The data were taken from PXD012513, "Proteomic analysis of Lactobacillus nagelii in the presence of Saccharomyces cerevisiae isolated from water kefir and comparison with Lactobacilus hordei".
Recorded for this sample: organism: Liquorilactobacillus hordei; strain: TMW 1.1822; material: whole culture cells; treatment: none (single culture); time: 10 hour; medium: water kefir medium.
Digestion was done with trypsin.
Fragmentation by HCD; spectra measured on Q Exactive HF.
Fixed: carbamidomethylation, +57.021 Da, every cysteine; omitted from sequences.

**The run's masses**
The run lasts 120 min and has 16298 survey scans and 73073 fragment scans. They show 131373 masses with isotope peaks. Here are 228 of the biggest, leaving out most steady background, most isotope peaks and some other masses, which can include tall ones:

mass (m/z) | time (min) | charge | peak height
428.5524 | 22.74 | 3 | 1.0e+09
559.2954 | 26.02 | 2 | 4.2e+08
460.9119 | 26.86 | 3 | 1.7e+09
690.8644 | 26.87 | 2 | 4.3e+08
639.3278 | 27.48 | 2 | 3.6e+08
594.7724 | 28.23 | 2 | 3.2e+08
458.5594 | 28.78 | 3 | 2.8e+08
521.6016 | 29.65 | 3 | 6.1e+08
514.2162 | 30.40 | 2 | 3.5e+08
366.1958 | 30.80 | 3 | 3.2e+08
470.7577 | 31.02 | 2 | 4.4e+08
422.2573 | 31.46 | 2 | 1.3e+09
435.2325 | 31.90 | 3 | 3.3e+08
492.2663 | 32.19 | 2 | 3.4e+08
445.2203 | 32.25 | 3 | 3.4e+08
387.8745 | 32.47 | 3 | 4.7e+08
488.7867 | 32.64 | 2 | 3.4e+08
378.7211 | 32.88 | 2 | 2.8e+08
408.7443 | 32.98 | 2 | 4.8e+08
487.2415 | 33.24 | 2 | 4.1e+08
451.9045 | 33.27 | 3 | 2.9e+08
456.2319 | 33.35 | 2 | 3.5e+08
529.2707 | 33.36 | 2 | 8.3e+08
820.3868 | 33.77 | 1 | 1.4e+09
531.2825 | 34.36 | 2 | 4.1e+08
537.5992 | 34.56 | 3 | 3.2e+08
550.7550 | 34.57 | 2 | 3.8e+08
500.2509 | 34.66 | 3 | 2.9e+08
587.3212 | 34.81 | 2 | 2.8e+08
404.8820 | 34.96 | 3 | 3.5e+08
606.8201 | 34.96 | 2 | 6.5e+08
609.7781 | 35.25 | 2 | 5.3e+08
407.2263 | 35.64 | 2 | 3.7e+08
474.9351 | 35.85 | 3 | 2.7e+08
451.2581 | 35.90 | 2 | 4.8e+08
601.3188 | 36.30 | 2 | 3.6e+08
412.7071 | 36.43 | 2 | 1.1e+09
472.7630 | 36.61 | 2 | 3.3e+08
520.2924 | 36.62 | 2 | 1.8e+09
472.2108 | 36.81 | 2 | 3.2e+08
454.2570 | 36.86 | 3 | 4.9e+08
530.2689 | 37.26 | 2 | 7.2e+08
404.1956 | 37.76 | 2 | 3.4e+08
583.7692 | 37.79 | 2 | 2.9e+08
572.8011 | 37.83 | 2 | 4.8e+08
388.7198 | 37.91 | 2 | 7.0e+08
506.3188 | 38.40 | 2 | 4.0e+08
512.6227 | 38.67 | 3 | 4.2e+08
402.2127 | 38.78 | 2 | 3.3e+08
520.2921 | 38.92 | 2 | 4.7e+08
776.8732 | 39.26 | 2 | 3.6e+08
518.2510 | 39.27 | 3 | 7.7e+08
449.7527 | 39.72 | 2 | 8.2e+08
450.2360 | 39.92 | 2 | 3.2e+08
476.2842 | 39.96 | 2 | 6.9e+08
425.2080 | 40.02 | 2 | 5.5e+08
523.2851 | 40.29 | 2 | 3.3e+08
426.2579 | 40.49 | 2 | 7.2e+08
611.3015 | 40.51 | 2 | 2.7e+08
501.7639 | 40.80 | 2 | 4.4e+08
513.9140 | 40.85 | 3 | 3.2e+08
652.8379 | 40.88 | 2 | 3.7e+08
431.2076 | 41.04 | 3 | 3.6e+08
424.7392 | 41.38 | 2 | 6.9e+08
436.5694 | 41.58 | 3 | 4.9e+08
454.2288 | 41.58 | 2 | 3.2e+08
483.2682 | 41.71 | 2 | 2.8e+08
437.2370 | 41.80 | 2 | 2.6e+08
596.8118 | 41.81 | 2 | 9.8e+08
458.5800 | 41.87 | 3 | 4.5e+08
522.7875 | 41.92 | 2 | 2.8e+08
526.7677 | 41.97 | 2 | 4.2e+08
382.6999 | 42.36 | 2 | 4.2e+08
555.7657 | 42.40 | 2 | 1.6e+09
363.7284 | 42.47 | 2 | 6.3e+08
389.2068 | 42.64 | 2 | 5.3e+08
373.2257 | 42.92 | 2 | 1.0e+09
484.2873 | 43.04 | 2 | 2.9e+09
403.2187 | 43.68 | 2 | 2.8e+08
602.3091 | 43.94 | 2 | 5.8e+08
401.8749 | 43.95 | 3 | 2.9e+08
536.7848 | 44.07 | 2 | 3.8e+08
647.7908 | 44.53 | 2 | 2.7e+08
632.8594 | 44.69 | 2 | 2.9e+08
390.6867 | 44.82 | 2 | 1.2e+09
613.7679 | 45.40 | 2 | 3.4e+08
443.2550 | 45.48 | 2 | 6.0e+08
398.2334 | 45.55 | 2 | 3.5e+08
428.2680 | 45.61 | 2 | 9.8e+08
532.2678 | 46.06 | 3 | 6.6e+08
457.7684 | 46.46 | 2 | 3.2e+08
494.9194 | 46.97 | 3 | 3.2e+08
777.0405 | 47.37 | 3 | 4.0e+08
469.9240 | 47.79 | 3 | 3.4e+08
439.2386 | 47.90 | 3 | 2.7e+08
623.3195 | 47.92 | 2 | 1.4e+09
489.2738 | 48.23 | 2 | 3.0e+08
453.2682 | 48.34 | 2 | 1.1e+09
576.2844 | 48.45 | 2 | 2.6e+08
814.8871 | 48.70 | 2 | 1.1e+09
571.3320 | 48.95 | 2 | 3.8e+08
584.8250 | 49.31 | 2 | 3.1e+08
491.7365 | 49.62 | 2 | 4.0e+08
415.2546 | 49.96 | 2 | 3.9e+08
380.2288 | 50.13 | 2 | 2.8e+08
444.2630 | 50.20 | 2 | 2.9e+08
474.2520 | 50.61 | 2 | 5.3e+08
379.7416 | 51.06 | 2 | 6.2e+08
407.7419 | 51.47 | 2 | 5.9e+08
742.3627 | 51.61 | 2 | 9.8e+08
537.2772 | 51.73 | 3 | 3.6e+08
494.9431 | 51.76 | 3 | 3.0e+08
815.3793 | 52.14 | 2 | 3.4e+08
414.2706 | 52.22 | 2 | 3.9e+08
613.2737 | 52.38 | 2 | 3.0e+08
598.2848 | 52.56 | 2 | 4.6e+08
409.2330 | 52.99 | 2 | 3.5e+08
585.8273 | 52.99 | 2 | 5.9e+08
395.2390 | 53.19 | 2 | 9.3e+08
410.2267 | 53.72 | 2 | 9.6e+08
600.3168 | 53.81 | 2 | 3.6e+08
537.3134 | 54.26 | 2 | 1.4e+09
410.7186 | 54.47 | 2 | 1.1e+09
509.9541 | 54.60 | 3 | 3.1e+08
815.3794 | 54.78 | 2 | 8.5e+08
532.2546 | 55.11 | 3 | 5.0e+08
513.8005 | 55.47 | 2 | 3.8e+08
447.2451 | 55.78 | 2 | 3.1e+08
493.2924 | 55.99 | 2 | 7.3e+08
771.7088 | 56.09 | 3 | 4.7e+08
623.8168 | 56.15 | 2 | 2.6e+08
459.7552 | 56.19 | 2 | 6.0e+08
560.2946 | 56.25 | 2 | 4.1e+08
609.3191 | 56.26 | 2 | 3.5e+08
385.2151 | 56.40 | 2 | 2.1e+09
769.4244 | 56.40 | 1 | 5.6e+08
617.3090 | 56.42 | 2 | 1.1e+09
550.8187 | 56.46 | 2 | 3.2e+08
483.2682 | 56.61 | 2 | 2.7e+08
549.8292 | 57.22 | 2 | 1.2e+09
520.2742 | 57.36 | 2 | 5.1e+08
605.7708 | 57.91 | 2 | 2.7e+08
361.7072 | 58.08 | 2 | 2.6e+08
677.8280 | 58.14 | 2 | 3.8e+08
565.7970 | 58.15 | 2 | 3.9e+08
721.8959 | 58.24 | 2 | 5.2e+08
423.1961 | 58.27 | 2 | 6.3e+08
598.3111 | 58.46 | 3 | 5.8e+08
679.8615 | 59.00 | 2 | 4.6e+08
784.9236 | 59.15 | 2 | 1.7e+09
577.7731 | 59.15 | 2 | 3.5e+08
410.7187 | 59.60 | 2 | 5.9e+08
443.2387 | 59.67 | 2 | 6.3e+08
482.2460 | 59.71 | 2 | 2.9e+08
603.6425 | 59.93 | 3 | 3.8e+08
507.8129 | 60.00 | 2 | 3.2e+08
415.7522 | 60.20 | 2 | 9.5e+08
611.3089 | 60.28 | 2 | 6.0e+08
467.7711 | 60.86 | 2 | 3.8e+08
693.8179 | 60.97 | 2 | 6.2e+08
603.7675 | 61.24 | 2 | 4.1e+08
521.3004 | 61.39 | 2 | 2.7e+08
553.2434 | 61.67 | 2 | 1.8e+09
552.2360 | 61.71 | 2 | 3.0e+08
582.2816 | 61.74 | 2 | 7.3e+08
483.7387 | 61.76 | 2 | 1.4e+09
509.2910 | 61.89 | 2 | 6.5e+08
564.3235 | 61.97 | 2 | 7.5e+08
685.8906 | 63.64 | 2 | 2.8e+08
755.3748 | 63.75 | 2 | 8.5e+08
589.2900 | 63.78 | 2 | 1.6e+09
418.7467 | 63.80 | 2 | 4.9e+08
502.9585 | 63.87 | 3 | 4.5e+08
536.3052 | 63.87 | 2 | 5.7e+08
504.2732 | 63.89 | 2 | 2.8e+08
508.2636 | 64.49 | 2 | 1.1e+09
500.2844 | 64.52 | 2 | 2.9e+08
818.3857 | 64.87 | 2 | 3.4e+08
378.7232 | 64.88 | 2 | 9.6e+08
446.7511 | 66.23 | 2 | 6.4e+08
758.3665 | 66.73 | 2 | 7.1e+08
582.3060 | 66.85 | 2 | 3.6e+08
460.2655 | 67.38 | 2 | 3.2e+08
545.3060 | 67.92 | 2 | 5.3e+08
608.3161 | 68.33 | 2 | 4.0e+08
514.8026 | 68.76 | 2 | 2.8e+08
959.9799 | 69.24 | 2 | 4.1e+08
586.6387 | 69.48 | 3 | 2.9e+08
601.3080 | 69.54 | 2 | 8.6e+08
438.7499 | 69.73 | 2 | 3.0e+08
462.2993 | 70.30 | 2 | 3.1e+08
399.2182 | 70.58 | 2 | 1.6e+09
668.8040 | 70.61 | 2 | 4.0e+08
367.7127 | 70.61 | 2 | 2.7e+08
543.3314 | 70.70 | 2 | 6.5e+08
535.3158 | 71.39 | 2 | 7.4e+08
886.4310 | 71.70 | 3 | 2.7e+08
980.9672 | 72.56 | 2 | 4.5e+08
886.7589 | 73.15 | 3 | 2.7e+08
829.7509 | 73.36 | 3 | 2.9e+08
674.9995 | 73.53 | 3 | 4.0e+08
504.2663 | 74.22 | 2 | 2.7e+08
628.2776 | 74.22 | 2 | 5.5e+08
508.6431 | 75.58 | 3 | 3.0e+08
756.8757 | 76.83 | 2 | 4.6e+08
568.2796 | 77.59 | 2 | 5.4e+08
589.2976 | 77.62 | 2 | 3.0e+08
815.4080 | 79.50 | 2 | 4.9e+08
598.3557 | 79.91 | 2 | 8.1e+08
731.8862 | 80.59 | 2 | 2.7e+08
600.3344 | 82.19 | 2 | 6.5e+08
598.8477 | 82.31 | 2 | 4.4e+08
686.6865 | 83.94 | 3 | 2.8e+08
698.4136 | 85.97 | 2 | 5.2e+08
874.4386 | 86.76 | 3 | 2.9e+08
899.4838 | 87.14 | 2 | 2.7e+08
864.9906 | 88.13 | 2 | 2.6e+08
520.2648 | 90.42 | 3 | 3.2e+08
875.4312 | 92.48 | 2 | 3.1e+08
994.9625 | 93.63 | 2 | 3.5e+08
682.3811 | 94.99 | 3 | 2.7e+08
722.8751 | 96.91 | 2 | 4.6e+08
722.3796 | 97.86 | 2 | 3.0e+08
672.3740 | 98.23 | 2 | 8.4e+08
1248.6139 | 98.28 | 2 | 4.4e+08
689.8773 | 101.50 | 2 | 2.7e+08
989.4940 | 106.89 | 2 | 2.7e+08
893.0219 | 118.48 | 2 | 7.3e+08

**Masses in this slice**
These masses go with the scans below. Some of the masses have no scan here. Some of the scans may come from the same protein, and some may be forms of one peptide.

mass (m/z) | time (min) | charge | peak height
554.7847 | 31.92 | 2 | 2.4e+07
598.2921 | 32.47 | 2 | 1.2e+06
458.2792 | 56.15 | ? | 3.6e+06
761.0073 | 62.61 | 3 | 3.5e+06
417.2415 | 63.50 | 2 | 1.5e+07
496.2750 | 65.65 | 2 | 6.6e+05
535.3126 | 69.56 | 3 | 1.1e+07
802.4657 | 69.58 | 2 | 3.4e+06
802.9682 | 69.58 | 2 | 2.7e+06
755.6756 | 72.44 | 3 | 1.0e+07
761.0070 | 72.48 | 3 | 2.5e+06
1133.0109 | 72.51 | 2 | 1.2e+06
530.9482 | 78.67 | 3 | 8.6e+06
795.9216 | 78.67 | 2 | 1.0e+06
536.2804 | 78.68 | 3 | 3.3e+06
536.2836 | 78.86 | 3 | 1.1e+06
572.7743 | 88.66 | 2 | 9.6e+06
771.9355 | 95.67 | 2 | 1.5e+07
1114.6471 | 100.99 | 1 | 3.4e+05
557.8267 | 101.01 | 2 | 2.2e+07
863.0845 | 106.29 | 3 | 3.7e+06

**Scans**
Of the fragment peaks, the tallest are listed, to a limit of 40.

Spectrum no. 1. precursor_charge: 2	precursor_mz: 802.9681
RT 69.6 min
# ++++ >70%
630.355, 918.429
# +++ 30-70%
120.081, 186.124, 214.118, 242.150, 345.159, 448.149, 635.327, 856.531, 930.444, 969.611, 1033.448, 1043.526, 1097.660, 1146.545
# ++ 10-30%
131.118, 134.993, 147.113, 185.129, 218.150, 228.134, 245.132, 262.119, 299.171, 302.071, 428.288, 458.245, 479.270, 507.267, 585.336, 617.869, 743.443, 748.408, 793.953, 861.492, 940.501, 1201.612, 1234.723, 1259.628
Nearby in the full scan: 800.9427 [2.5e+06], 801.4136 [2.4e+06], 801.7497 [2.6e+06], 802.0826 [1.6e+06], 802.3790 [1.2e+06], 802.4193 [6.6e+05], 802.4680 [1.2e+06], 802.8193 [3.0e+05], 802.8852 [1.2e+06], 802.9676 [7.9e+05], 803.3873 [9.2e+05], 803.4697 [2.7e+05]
Match: NLAAHQIIIPTSAVR isolated at M+1
Conf.: 99%
Source protein: Uridine phosphorylase (BSQ49_06485, A0A3S6QQB0, Liquorilactobacillus hordei)
Interpreted peaks:
630.36 → y6+
743.44 → y7+
856.53 → y8+
969.61 → y9+
1097.66 → y10+
1234.72 → y11+
617.87 → y11++
228.13 → b2+
299.17 → b3+
507.27 → b5+
635.33 → b6+
748.41 → b7+
861.49 → b8+
479.27 → a5+
793.95 → parent-NH3++

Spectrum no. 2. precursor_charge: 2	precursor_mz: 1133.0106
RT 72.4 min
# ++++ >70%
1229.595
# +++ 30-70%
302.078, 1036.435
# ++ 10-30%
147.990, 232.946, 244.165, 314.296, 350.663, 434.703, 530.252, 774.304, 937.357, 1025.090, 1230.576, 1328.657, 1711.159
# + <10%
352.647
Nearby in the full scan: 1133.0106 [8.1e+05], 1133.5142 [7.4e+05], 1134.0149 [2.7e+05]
Match: DEGTSFHYVPASDEIQMNPK
Conf.: 60%
Source protein: Uridine phosphorylase (BSQ49_06485, A0A3S6QQB0, Liquorilactobacillus hordei), if the peptide is right
Interpreted peaks:
244.17 → y2+
1229.60 → y11+
1328.66 → y12+
774.30 → b7+
937.36 → b8+
1036.44 → b9+

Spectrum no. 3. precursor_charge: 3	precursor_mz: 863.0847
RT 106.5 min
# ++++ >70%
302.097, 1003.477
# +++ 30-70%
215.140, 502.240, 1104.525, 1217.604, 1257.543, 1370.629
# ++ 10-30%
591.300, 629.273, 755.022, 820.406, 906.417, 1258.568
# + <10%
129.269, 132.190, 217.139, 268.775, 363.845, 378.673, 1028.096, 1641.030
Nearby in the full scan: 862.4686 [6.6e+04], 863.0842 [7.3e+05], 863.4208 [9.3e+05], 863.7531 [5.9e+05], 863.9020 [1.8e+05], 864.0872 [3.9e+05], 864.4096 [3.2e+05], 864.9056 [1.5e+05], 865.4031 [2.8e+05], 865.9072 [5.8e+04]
Match: MLLEHFDANEGIITPWESDLEK
Conf.: 90%
Source protein: Uridine phosphorylase (BSQ49_06485, A0A3S6QQB0, Liquorilactobacillus hordei)
Interpreted peaks:
591.30 → y5+
906.42 → y7+
1003.48 → y8+
502.24 → y8++
1104.53 → y9+
1217.60 → y10+
1257.54 → b11+
629.27 → b11++
1370.63 → b12+
217.14 → a2+
215.14 → internal IT

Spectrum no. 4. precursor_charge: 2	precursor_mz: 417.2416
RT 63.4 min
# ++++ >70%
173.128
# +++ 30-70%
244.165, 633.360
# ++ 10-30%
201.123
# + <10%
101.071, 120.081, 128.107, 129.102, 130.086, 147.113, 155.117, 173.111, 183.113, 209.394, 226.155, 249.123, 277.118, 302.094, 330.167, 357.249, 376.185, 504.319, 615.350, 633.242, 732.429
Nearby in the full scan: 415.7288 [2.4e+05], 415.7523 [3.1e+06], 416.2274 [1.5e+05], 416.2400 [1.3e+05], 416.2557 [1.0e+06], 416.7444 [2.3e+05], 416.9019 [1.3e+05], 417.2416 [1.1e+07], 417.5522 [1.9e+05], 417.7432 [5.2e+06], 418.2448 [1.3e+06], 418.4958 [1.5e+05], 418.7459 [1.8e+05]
Match: TVEFLPK
Conf.: 99%
Source protein: Uridine phosphorylase (BSQ49_06485, A0A3S6QQB0, Liquorilactobacillus hordei)
Interpreted peaks:
147.11 → y1+
244.17 → y2+
357.25 → y3+
504.32 → y4+
633.36 → y5+
732.43 → y6+
201.12 → b2+
330.17 → b3+
129.10 → y1-H2O+
130.09 → y1-NH3+
226.16 → y2-H2O+
615.35 → y5-H2O+
183.11 → b2-H2O+
173.13 → a2+
249.12 → internal EF-CO
277.12 → internal EF
376.19 → internal VEF
120.08 → F immonium

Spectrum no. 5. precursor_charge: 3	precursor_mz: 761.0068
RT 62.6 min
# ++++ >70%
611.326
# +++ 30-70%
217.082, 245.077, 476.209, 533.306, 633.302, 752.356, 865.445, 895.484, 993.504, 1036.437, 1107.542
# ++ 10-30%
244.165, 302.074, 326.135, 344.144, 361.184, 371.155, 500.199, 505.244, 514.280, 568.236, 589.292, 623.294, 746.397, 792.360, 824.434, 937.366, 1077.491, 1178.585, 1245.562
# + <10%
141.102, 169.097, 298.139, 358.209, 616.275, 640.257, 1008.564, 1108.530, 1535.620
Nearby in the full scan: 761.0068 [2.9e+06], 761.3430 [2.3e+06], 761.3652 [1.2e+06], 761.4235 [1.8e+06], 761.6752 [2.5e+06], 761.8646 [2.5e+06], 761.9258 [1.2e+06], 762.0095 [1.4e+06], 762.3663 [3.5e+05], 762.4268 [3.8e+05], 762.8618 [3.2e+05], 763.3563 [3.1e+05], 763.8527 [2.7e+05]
Match: DEGTSFHYVPASDEIQM[+15.9949]NPK
Conf.: 90%
Source protein: Uridine phosphorylase (BSQ49_06485, A0A3S6QQB0, Liquorilactobacillus hordei)
Interpreted peaks:
244.17 → y2+
358.21 → y3+
505.24 → y4+
633.30 → y5+
746.40 → y6+
1077.49 → y9+
1245.56 → y11+
623.29 → y11++
245.08 → b2+
937.37 → b8+
1036.44 → b9+
1535.62 → b14+
616.28 → y5-NH3+
217.08 → a2+
371.16 → internal PASD
500.20 → internal PASDE

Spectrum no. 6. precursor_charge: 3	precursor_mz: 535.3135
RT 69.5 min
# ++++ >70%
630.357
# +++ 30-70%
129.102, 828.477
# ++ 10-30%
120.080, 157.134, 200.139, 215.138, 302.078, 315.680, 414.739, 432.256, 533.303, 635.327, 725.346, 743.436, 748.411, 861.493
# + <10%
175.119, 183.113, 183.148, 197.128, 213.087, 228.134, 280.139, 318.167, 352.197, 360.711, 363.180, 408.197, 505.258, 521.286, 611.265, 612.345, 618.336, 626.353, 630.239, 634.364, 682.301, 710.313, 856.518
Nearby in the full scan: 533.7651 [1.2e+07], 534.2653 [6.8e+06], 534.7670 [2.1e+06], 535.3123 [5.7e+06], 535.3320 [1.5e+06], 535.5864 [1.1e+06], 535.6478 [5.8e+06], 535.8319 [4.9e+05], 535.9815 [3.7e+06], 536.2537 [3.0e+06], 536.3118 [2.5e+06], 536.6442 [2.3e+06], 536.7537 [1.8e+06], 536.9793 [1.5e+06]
Match: NLAAHQIIIPTSAVR
Conf.: 99%
Source protein: Uridine phosphorylase (BSQ49_06485, A0A3S6QQB0, Liquorilactobacillus hordei)
Interpreted peaks:
175.12 → y1+
432.26 → y4+
533.30 → y5+
630.36 → y6+
315.68 → y6++
743.44 → y7+
856.52 → y8+
228.13 → b2+
635.33 → b6+
318.17 → b6++
748.41 → b7+
861.49 → b8+
612.35 → y6-H2O+
352.20 → b4-H2O+
200.14 → a2+
280.14 → internal AAH
408.20 → internal AAHQ

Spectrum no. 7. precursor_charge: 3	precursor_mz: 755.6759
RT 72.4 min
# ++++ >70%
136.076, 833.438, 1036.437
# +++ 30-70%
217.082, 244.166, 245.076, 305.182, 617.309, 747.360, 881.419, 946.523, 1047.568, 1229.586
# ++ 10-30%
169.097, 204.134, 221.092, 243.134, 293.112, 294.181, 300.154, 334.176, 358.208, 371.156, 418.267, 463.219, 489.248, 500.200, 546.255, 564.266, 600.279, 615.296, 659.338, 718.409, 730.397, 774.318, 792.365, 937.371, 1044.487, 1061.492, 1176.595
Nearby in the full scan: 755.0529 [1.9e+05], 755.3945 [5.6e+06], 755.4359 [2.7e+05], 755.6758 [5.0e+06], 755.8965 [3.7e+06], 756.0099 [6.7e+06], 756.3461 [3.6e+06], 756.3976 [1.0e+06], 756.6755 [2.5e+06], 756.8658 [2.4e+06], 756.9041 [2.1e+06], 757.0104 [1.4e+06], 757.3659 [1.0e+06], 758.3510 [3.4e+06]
Compared with scan 5, the neutral mass is about 15.99 Da lighter. Recurring here: that scan's b2+, b8+, b9+, y2+ and y3+. Moved by the same mass: that scan's y4+ to 489.25, y5+ to 617.31, y6+ to 730.40, y9+ to 1061.49, y11+ to 1229.59.
Match: DEGTSFHYVPASDEIQMNPK
Conf.: 99%
Source protein: Uridine phosphorylase (BSQ49_06485, A0A3S6QQB0, Liquorilactobacillus hordei)
Interpreted peaks:
244.17 → y2+
358.21 → y3+
489.25 → y4+
617.31 → y5+
730.40 → y6+
1061.49 → y9+
1229.59 → y11+
615.30 → y11++
245.08 → b2+
937.37 → b8+
1036.44 → b9+
600.28 → y5-NH3+
217.08 → a2+
169.10 → internal PA
243.13 → internal EI
371.16 → internal PASD
500.20 → internal PASDE
136.08 → Y immonium

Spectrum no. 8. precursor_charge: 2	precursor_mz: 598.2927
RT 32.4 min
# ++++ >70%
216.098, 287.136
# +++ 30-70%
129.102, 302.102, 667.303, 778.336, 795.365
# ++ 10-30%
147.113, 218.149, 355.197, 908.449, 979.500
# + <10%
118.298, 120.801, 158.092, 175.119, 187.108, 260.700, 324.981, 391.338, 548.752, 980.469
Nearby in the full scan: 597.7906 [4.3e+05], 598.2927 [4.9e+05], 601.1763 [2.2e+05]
Match: TNAIQGNYDAK isolated at M+1
Conf.: 99%
Source protein: ABC transporter permease (BSQ49_01325, A0A3S6QRW9, Liquorilactobacillus hordei)
Interpreted peaks:
147.11 → y1+
218.15 → y2+
667.30 → y6+
795.37 → y7+
908.45 → y8+
979.50 → y9+
216.10 → b2+
287.14 → b3+
129.10 → y1-H2O+
778.34 → y7-NH3+

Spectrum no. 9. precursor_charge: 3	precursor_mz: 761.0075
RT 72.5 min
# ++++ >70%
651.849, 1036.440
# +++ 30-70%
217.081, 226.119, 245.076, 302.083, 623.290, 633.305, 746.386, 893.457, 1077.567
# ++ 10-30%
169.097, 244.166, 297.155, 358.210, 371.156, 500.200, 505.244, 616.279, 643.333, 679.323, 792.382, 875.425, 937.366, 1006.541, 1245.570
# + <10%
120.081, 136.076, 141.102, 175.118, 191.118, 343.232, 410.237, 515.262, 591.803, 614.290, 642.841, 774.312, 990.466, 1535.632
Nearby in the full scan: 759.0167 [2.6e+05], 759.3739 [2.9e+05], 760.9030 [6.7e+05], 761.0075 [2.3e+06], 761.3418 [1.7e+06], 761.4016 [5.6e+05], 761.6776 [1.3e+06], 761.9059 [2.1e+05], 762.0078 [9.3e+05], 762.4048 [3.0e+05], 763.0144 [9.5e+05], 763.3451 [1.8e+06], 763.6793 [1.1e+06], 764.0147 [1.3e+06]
Same precursor as scan 5, but 10 min later. Recurring here: that scan's b14+, y2+, y3+, y4+, y5+, y6+, y11+ and y11++.
Match: DEGTSFHYVPASDEIQM[+15.9949]NPK
Conf.: 99%
Source protein: Uridine phosphorylase (BSQ49_06485, A0A3S6QQB0, Liquorilactobacillus hordei)
Interpreted peaks:
244.17 → y2+
358.21 → y3+
505.24 → y4+
633.31 → y5+
746.39 → y6+
875.43 → y7+
990.47 → y8+
1245.57 → y11+
623.29 → y11++
245.08 → b2+
774.31 → b7+
937.37 → b8+
1036.44 → b9+
1535.63 → b14+
616.28 → y5-NH3+
614.29 → y11-H2O++
217.08 → a2+
141.10 → internal PA-CO
169.10 → internal PA
371.16 → internal PASD
500.20 → internal PASDE
120.08 → F immonium
136.08 → Y immonium
Another precursor seems to contribute: AFPQALTISSQTEK, 2+, precursor 760.90. Ions: b5+ 515.26, y6+ 679.32, y8+ 893.46, y9+ 1006.54

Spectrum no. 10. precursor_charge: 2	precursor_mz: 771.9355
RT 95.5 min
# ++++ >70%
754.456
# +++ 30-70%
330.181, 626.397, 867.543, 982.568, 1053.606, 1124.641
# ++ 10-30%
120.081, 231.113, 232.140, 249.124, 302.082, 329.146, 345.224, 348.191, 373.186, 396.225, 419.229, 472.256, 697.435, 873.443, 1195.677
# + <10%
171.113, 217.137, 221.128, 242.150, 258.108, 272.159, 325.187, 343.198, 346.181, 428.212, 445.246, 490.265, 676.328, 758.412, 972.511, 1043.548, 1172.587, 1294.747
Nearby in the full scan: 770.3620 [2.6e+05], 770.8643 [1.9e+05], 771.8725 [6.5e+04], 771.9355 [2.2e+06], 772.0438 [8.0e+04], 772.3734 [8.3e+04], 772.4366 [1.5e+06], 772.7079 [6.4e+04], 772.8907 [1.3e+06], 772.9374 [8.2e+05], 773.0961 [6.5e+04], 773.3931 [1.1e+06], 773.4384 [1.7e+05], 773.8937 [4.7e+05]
Match: FTVAAADLGAPALIGR
Conf.: 99%
Source protein: Uridine phosphorylase (BSQ49_06485, A0A3S6QQB0, Liquorilactobacillus hordei)
Interpreted peaks:
232.14 → y2+
345.22 → y3+
626.40 → y6+
697.44 → y7+
754.46 → y8+
867.54 → y9+
982.57 → y10+
1053.61 → y11+
1124.64 → y12+
1195.68 → y13+
1294.75 → y14+
249.12 → b2+
348.19 → b3+
419.23 → b4+
490.27 → b5+
676.33 → b7+
231.11 → b2-H2O+
330.18 → b3-H2O+
472.26 → b5-H2O+
221.13 → a2+
171.11 → internal VA
242.15 → internal VAA
258.11 → internal AAD
272.16 → internal TVA
329.15 → internal AAAD
343.20 → internal TVAA
120.08 → F immonium
Another precursor seems to contribute: MLQEAVDALIDNGR, 2+, precursor 772.89. Ions: y3+ 346.18, y7+ 758.41, y8+ 873.44, y9+ 972.51, y10+ 1043.55, y11+ 1172.59

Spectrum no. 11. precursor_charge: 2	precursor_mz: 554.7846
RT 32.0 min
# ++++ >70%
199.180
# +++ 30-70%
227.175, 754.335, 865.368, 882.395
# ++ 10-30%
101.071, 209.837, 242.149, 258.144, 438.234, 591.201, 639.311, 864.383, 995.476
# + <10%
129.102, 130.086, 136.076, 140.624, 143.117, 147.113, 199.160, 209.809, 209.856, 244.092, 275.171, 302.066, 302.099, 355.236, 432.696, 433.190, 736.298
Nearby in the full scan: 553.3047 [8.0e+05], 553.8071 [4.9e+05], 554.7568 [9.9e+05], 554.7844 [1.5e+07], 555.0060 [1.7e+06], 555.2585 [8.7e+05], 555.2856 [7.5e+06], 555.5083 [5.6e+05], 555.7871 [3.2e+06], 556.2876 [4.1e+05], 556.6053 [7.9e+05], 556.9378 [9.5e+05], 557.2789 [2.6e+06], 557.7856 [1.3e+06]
Match: ILQDSNYQK
Conf.: 99%
Source protein: Uridine phosphorylase (BSQ49_06485, A0A3S6QQB0, Liquorilactobacillus hordei)
Interpreted peaks:
147.11 → y1+
275.17 → y2+
438.23 → y3+
639.31 → y5+
754.34 → y6+
882.40 → y7+
995.48 → y8+
227.18 → b2+
355.24 → b3+
129.10 → y1-H2O+
130.09 → y1-NH3+
258.14 → y2-NH3+
864.38 → y7-H2O+
865.37 → y7-NH3+
432.70 → y7-H2O++
433.19 → y7-NH3++
199.18 → a2+
242.15 → internal LQ
244.09 → internal QD
101.07 → Q immonium
136.08 → Y immonium

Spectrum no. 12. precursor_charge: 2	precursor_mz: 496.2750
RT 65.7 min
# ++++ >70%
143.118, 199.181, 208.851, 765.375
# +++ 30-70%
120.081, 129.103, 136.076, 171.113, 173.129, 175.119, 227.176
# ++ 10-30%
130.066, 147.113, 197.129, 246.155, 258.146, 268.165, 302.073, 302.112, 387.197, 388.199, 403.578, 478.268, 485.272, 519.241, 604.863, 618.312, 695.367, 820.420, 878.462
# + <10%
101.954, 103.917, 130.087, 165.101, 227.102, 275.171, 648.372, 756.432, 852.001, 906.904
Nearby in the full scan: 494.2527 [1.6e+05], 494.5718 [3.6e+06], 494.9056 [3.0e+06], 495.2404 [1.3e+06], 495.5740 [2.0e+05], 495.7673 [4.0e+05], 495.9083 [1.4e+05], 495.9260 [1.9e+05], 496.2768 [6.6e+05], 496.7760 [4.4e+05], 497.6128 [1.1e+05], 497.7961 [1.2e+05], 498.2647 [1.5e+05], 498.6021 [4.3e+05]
Match: ILFVDEQK
Conf.: 98%
Source protein: ABC transporter permease (BSQ49_01325, A0A3S6QRW9, Liquorilactobacillus hordei)
Interpreted peaks:
147.11 → y1+
275.17 → y2+
519.24 → y4+
618.31 → y5+
765.38 → y6+
878.46 → y7+
227.18 → b2+
129.10 → y1-H2O+
130.09 → y1-NH3+
258.15 → y2-NH3+
199.18 → a2+
120.08 → F immonium

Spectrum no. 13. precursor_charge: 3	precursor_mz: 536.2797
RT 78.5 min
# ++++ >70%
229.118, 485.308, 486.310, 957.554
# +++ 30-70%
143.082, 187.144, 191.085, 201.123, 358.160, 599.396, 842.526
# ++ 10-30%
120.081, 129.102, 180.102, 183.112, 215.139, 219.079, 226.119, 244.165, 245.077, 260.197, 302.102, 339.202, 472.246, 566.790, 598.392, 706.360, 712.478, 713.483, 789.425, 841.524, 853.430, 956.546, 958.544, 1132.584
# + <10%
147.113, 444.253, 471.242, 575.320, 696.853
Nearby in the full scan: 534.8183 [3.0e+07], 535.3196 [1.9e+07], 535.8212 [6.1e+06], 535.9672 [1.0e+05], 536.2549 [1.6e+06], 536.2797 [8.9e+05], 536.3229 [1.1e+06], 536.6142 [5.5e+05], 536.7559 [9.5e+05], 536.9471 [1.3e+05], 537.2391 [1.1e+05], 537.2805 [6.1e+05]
Match: TLIM[+15.9949]PFDKDINQR
Conf.: 60%
Source protein: Uridine phosphorylase (BSQ49_06485, A0A3S6QQB0, Liquorilactobacillus hordei), if the peptide is right
Interpreted peaks:
1132.58 → y9+
566.79 → y9++
696.85 → y11++
215.14 → b2+
187.14 → a2+
120.08 → F immonium
Another precursor seems to contribute: IDEILPQIK, 2+, precursor 534.82. Ions: y1+ 147.11, b2+ 229.12, y2+ 260.20, b3+ 358.16, b4+ 471.24, y4+ 485.31, y5+ 598.39

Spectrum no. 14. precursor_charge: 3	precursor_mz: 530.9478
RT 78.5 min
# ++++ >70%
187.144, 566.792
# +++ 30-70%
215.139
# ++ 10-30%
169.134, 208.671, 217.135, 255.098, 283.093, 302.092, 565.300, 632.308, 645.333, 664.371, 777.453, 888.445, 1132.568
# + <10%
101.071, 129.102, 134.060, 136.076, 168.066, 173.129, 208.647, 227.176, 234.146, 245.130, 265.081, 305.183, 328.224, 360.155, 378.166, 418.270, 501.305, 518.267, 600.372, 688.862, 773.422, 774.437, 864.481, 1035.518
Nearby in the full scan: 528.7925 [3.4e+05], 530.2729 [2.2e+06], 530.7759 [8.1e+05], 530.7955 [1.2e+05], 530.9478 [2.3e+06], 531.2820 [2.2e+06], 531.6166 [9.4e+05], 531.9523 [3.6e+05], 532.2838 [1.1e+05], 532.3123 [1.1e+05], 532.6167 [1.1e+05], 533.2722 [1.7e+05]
Match: TLIMPFDKDINQR
Conf.: 99%
Source protein: Uridine phosphorylase (BSQ49_06485, A0A3S6QQB0, Liquorilactobacillus hordei)
Interpreted peaks:
645.33 → y5+
773.42 → y6+
888.45 → y7+
1035.52 → y8+
518.27 → y8++
1132.57 → y9+
566.79 → y9++
632.31 → y10++
688.86 → y11++
215.14 → b2+
328.22 → b3+
187.14 → a2+
217.14 → internal IM-CO
227.18 → internal LI
245.13 → internal IM
360.16 → internal PFD
101.07 → Q immonium

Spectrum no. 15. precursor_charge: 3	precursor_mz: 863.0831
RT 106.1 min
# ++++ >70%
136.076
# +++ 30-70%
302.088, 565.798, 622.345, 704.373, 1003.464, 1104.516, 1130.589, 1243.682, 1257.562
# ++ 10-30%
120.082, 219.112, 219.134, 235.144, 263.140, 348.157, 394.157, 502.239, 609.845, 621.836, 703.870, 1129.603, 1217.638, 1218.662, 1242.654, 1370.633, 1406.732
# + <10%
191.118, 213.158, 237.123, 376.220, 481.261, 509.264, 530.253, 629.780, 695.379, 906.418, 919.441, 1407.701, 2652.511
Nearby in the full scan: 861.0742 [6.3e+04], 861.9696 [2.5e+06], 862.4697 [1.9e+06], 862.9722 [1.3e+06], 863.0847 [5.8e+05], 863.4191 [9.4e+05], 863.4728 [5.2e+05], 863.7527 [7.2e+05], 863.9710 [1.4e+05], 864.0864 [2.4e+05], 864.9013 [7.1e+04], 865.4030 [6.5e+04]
The same precursor as scan 3 and at about the same time. Shared peaks include scan 3's b11+, b12+, y7+, y8+, y8++ and y9+.
Match: MLLEHFDANEGIITPWESDLEK
Conf.: 60%
Source protein: Uridine phosphorylase (BSQ49_06485, A0A3S6QQB0, Liquorilactobacillus hordei), if the peptide is right
Interpreted peaks:
906.42 → y7+
1003.46 → y8+
502.24 → y8++
1104.52 → y9+
1257.56 → b11+
1370.63 → b12+
120.08 → F immonium

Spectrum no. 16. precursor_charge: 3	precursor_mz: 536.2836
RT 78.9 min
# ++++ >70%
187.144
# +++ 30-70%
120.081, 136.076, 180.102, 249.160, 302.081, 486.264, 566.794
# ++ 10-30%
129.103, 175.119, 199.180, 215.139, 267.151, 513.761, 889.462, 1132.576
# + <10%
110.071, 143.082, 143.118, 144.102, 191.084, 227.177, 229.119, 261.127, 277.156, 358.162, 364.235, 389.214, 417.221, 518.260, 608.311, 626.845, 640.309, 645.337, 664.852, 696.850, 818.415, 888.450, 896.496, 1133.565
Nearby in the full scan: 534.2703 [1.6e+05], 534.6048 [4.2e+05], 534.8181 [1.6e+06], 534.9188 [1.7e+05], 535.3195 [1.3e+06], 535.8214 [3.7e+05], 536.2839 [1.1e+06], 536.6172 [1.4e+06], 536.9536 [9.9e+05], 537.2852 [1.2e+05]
Compared with scan 14, this peptide measures about 16.01 Da heavier. Recurring here: scan 14's b2+, y5+, y7+, y8++, y9+ and y9++. Moved by the same mass, divided by the ion's charge: that scan's y10++ to 640.31, y11++ to 696.85.
Match: TLIM[+15.9949]PFDKDINQR
Conf.: 90%
Source protein: Uridine phosphorylase (BSQ49_06485, A0A3S6QQB0, Liquorilactobacillus hordei)
Interpreted peaks:
175.12 → y1+
417.22 → y3+
645.34 → y5+
888.45 → y7+
518.26 → y8++
1132.58 → y9+
566.79 → y9++
640.31 → y10++
696.85 → y11++
215.14 → b2+
608.31 → y10-CH4SO++
664.85 → y11-CH4SO++
187.14 → a2+
199.18 → internal LI-CO
227.18 → internal LI
229.12 → internal DI
261.13 → internal IM[+15.9949]
120.08 → F immonium

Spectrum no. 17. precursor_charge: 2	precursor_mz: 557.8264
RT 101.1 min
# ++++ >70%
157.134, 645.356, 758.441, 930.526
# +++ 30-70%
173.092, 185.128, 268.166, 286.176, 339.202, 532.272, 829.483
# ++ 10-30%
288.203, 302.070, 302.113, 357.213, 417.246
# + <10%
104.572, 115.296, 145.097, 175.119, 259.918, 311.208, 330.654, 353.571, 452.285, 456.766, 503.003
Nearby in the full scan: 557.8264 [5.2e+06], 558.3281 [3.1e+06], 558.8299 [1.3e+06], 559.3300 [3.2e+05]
Match: ALTAILDELR
Conf.: 99%
Source protein: Uridine phosphorylase (BSQ49_06485, A0A3S6QQB0, Liquorilactobacillus hordei)
Interpreted peaks:
175.12 → y1+
288.20 → y2+
417.25 → y3+
532.27 → y4+
645.36 → y5+
758.44 → y6+
829.48 → y7+
930.53 → y8+
185.13 → b2+
286.18 → b3+
357.21 → b4+
456.77 → y8-H2O++
268.17 → b3-H2O+
339.20 → b4-H2O+
452.29 → b5-H2O+
157.13 → a2+
145.10 → internal TA-CO
173.09 → internal TA

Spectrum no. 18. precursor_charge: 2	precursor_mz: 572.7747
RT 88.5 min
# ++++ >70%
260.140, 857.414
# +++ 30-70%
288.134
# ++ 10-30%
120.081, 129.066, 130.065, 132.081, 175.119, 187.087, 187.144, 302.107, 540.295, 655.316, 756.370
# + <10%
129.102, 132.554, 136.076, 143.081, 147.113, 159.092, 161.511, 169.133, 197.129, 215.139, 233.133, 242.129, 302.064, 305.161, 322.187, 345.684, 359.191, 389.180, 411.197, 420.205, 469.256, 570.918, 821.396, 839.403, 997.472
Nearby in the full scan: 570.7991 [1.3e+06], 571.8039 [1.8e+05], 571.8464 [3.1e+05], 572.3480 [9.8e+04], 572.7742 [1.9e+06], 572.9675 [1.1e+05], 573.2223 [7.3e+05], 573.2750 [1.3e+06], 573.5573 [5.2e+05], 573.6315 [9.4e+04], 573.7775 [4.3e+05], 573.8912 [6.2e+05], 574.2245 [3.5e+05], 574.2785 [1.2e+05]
Match: TWTTDAFFR
Conf.: 99%
Source protein: Uridine phosphorylase (BSQ49_06485, A0A3S6QQB0, Liquorilactobacillus hordei)
Interpreted peaks:
175.12 → y1+
322.19 → y2+
469.26 → y3+
540.30 → y4+
655.32 → y5+
756.37 → y6+
857.41 → y7+
288.13 → b2+
389.18 → b3+
305.16 → y2-NH3+
839.40 → y7-H2O+
420.21 → y7-H2O++
260.14 → a2+
120.08 → F immonium
159.09 → W immonium

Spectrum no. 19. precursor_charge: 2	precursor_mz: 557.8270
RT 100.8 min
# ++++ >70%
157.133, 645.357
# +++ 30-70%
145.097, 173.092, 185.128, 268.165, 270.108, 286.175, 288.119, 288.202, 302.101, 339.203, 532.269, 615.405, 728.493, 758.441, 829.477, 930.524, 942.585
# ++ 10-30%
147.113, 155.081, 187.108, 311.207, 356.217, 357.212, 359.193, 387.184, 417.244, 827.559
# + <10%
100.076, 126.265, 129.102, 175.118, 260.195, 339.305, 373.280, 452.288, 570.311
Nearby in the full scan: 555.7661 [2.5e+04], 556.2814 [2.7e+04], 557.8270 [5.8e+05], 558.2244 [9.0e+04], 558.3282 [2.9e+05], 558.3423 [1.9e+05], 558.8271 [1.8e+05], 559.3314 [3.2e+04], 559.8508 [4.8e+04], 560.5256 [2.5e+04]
The same precursor as scan 17 and at about the same time. Recurring here: scan 17's y1+, y2+, y3+, y4+, y5+, y6+, y7+ and y8+.
Match: ALTAILDELR
Conf.: 99%
Source protein: Uridine phosphorylase (BSQ49_06485, A0A3S6QQB0, Liquorilactobacillus hordei)
Interpreted peaks:
175.12 → y1+
288.20 → y2+
417.24 → y3+
532.27 → y4+
645.36 → y5+
758.44 → y6+
829.48 → y7+
930.52 → y8+
185.13 → b2+
286.18 → b3+
357.21 → b4+
268.17 → b3-H2O+
339.20 → b4-H2O+
452.29 → b5-H2O+
157.13 → a2+
Another precursor seems to contribute: ATDVILEIIK, 2+, precursor 557.84. Ions: y1+ 147.11, b2+ 173.09, y2+ 260.20, b3+ 288.12, y3+ 373.28, b4+ 387.18, y5+ 615.41, y6+ 728.49, y7+ 827.56, y8+ 942.59

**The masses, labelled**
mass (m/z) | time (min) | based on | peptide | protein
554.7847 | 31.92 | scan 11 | ILQDSNYQK | Uridine phosphorylase (A0A3S6QQB0)
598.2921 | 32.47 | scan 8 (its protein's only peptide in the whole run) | TNAIQGNYDAK isolated at M+1 | ABC transporter permease (A0A3S6QRW9) (rests on one peptide)
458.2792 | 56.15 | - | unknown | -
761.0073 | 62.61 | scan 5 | DEGTSFHYVPASDEIQM[+15.9949]NPK | Uridine phosphorylase (A0A3S6QQB0)
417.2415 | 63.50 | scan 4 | TVEFLPK | Uridine phosphorylase (A0A3S6QQB0)
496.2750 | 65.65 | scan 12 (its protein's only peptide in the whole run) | ILFVDEQK | ABC transporter permease (A0A3S6QRW9) (rests on one peptide)
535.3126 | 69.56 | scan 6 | NLAAHQIIIPTSAVR | Uridine phosphorylase (A0A3S6QQB0)
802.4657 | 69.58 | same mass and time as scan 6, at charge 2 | NLAAHQIIIPTSAVR | Uridine phosphorylase (A0A3S6QQB0)
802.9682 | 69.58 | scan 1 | NLAAHQIIIPTSAVR isolated at M+1 | Uridine phosphorylase (A0A3S6QQB0)
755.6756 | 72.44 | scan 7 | DEGTSFHYVPASDEIQMNPK | Uridine phosphorylase (A0A3S6QQB0)
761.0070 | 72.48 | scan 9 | DEGTSFHYVPASDEIQM[+15.9949]NPK | Uridine phosphorylase (A0A3S6QQB0)
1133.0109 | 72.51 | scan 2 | DEGTSFHYVPASDEIQMNPK (uncertain) | Uridine phosphorylase (A0A3S6QQB0), if the peptide is right
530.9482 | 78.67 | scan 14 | TLIMPFDKDINQR | Uridine phosphorylase (A0A3S6QQB0)
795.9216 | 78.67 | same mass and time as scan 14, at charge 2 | TLIMPFDKDINQR | Uridine phosphorylase (A0A3S6QQB0)
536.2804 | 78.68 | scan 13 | TLIM[+15.9949]PFDKDINQR (uncertain) | Uridine phosphorylase (A0A3S6QQB0), if the peptide is right
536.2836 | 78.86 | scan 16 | TLIM[+15.9949]PFDKDINQR | Uridine phosphorylase (A0A3S6QQB0)
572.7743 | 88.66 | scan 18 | TWTTDAFFR | Uridine phosphorylase (A0A3S6QQB0)
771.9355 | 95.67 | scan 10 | FTVAAADLGAPALIGR | Uridine phosphorylase (A0A3S6QQB0)
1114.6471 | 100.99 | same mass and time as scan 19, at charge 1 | ALTAILDELR | Uridine phosphorylase (A0A3S6QQB0)
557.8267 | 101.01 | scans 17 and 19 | ALTAILDELR | Uridine phosphorylase (A0A3S6QQB0)
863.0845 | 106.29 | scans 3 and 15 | MLLEHFDANEGIITPWESDLEK | Uridine phosphorylase (A0A3S6QQB0)

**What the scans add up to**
- Scans 1, 3, 4, 5, 6, 7, 9, 10, 11, 14, 16, 17, 18 and 19: 9 peptides of Uridine phosphorylase (BSQ49_06485, A0A3S6QQB0, Liquorilactobacillus hordei). These scans cover residues 1-51, 74-89, 113-147, 151-160 and 168-176 of its 256 residues. Scans 2, 13 and 15 may belong here too.
- Scans 8 and 12: 2 peptides of ABC transporter permease (BSQ49_01325, A0A3S6QRW9, Liquorilactobacillus hordei). These scans cover residues 408-415 and 458-468 of its 598 residues.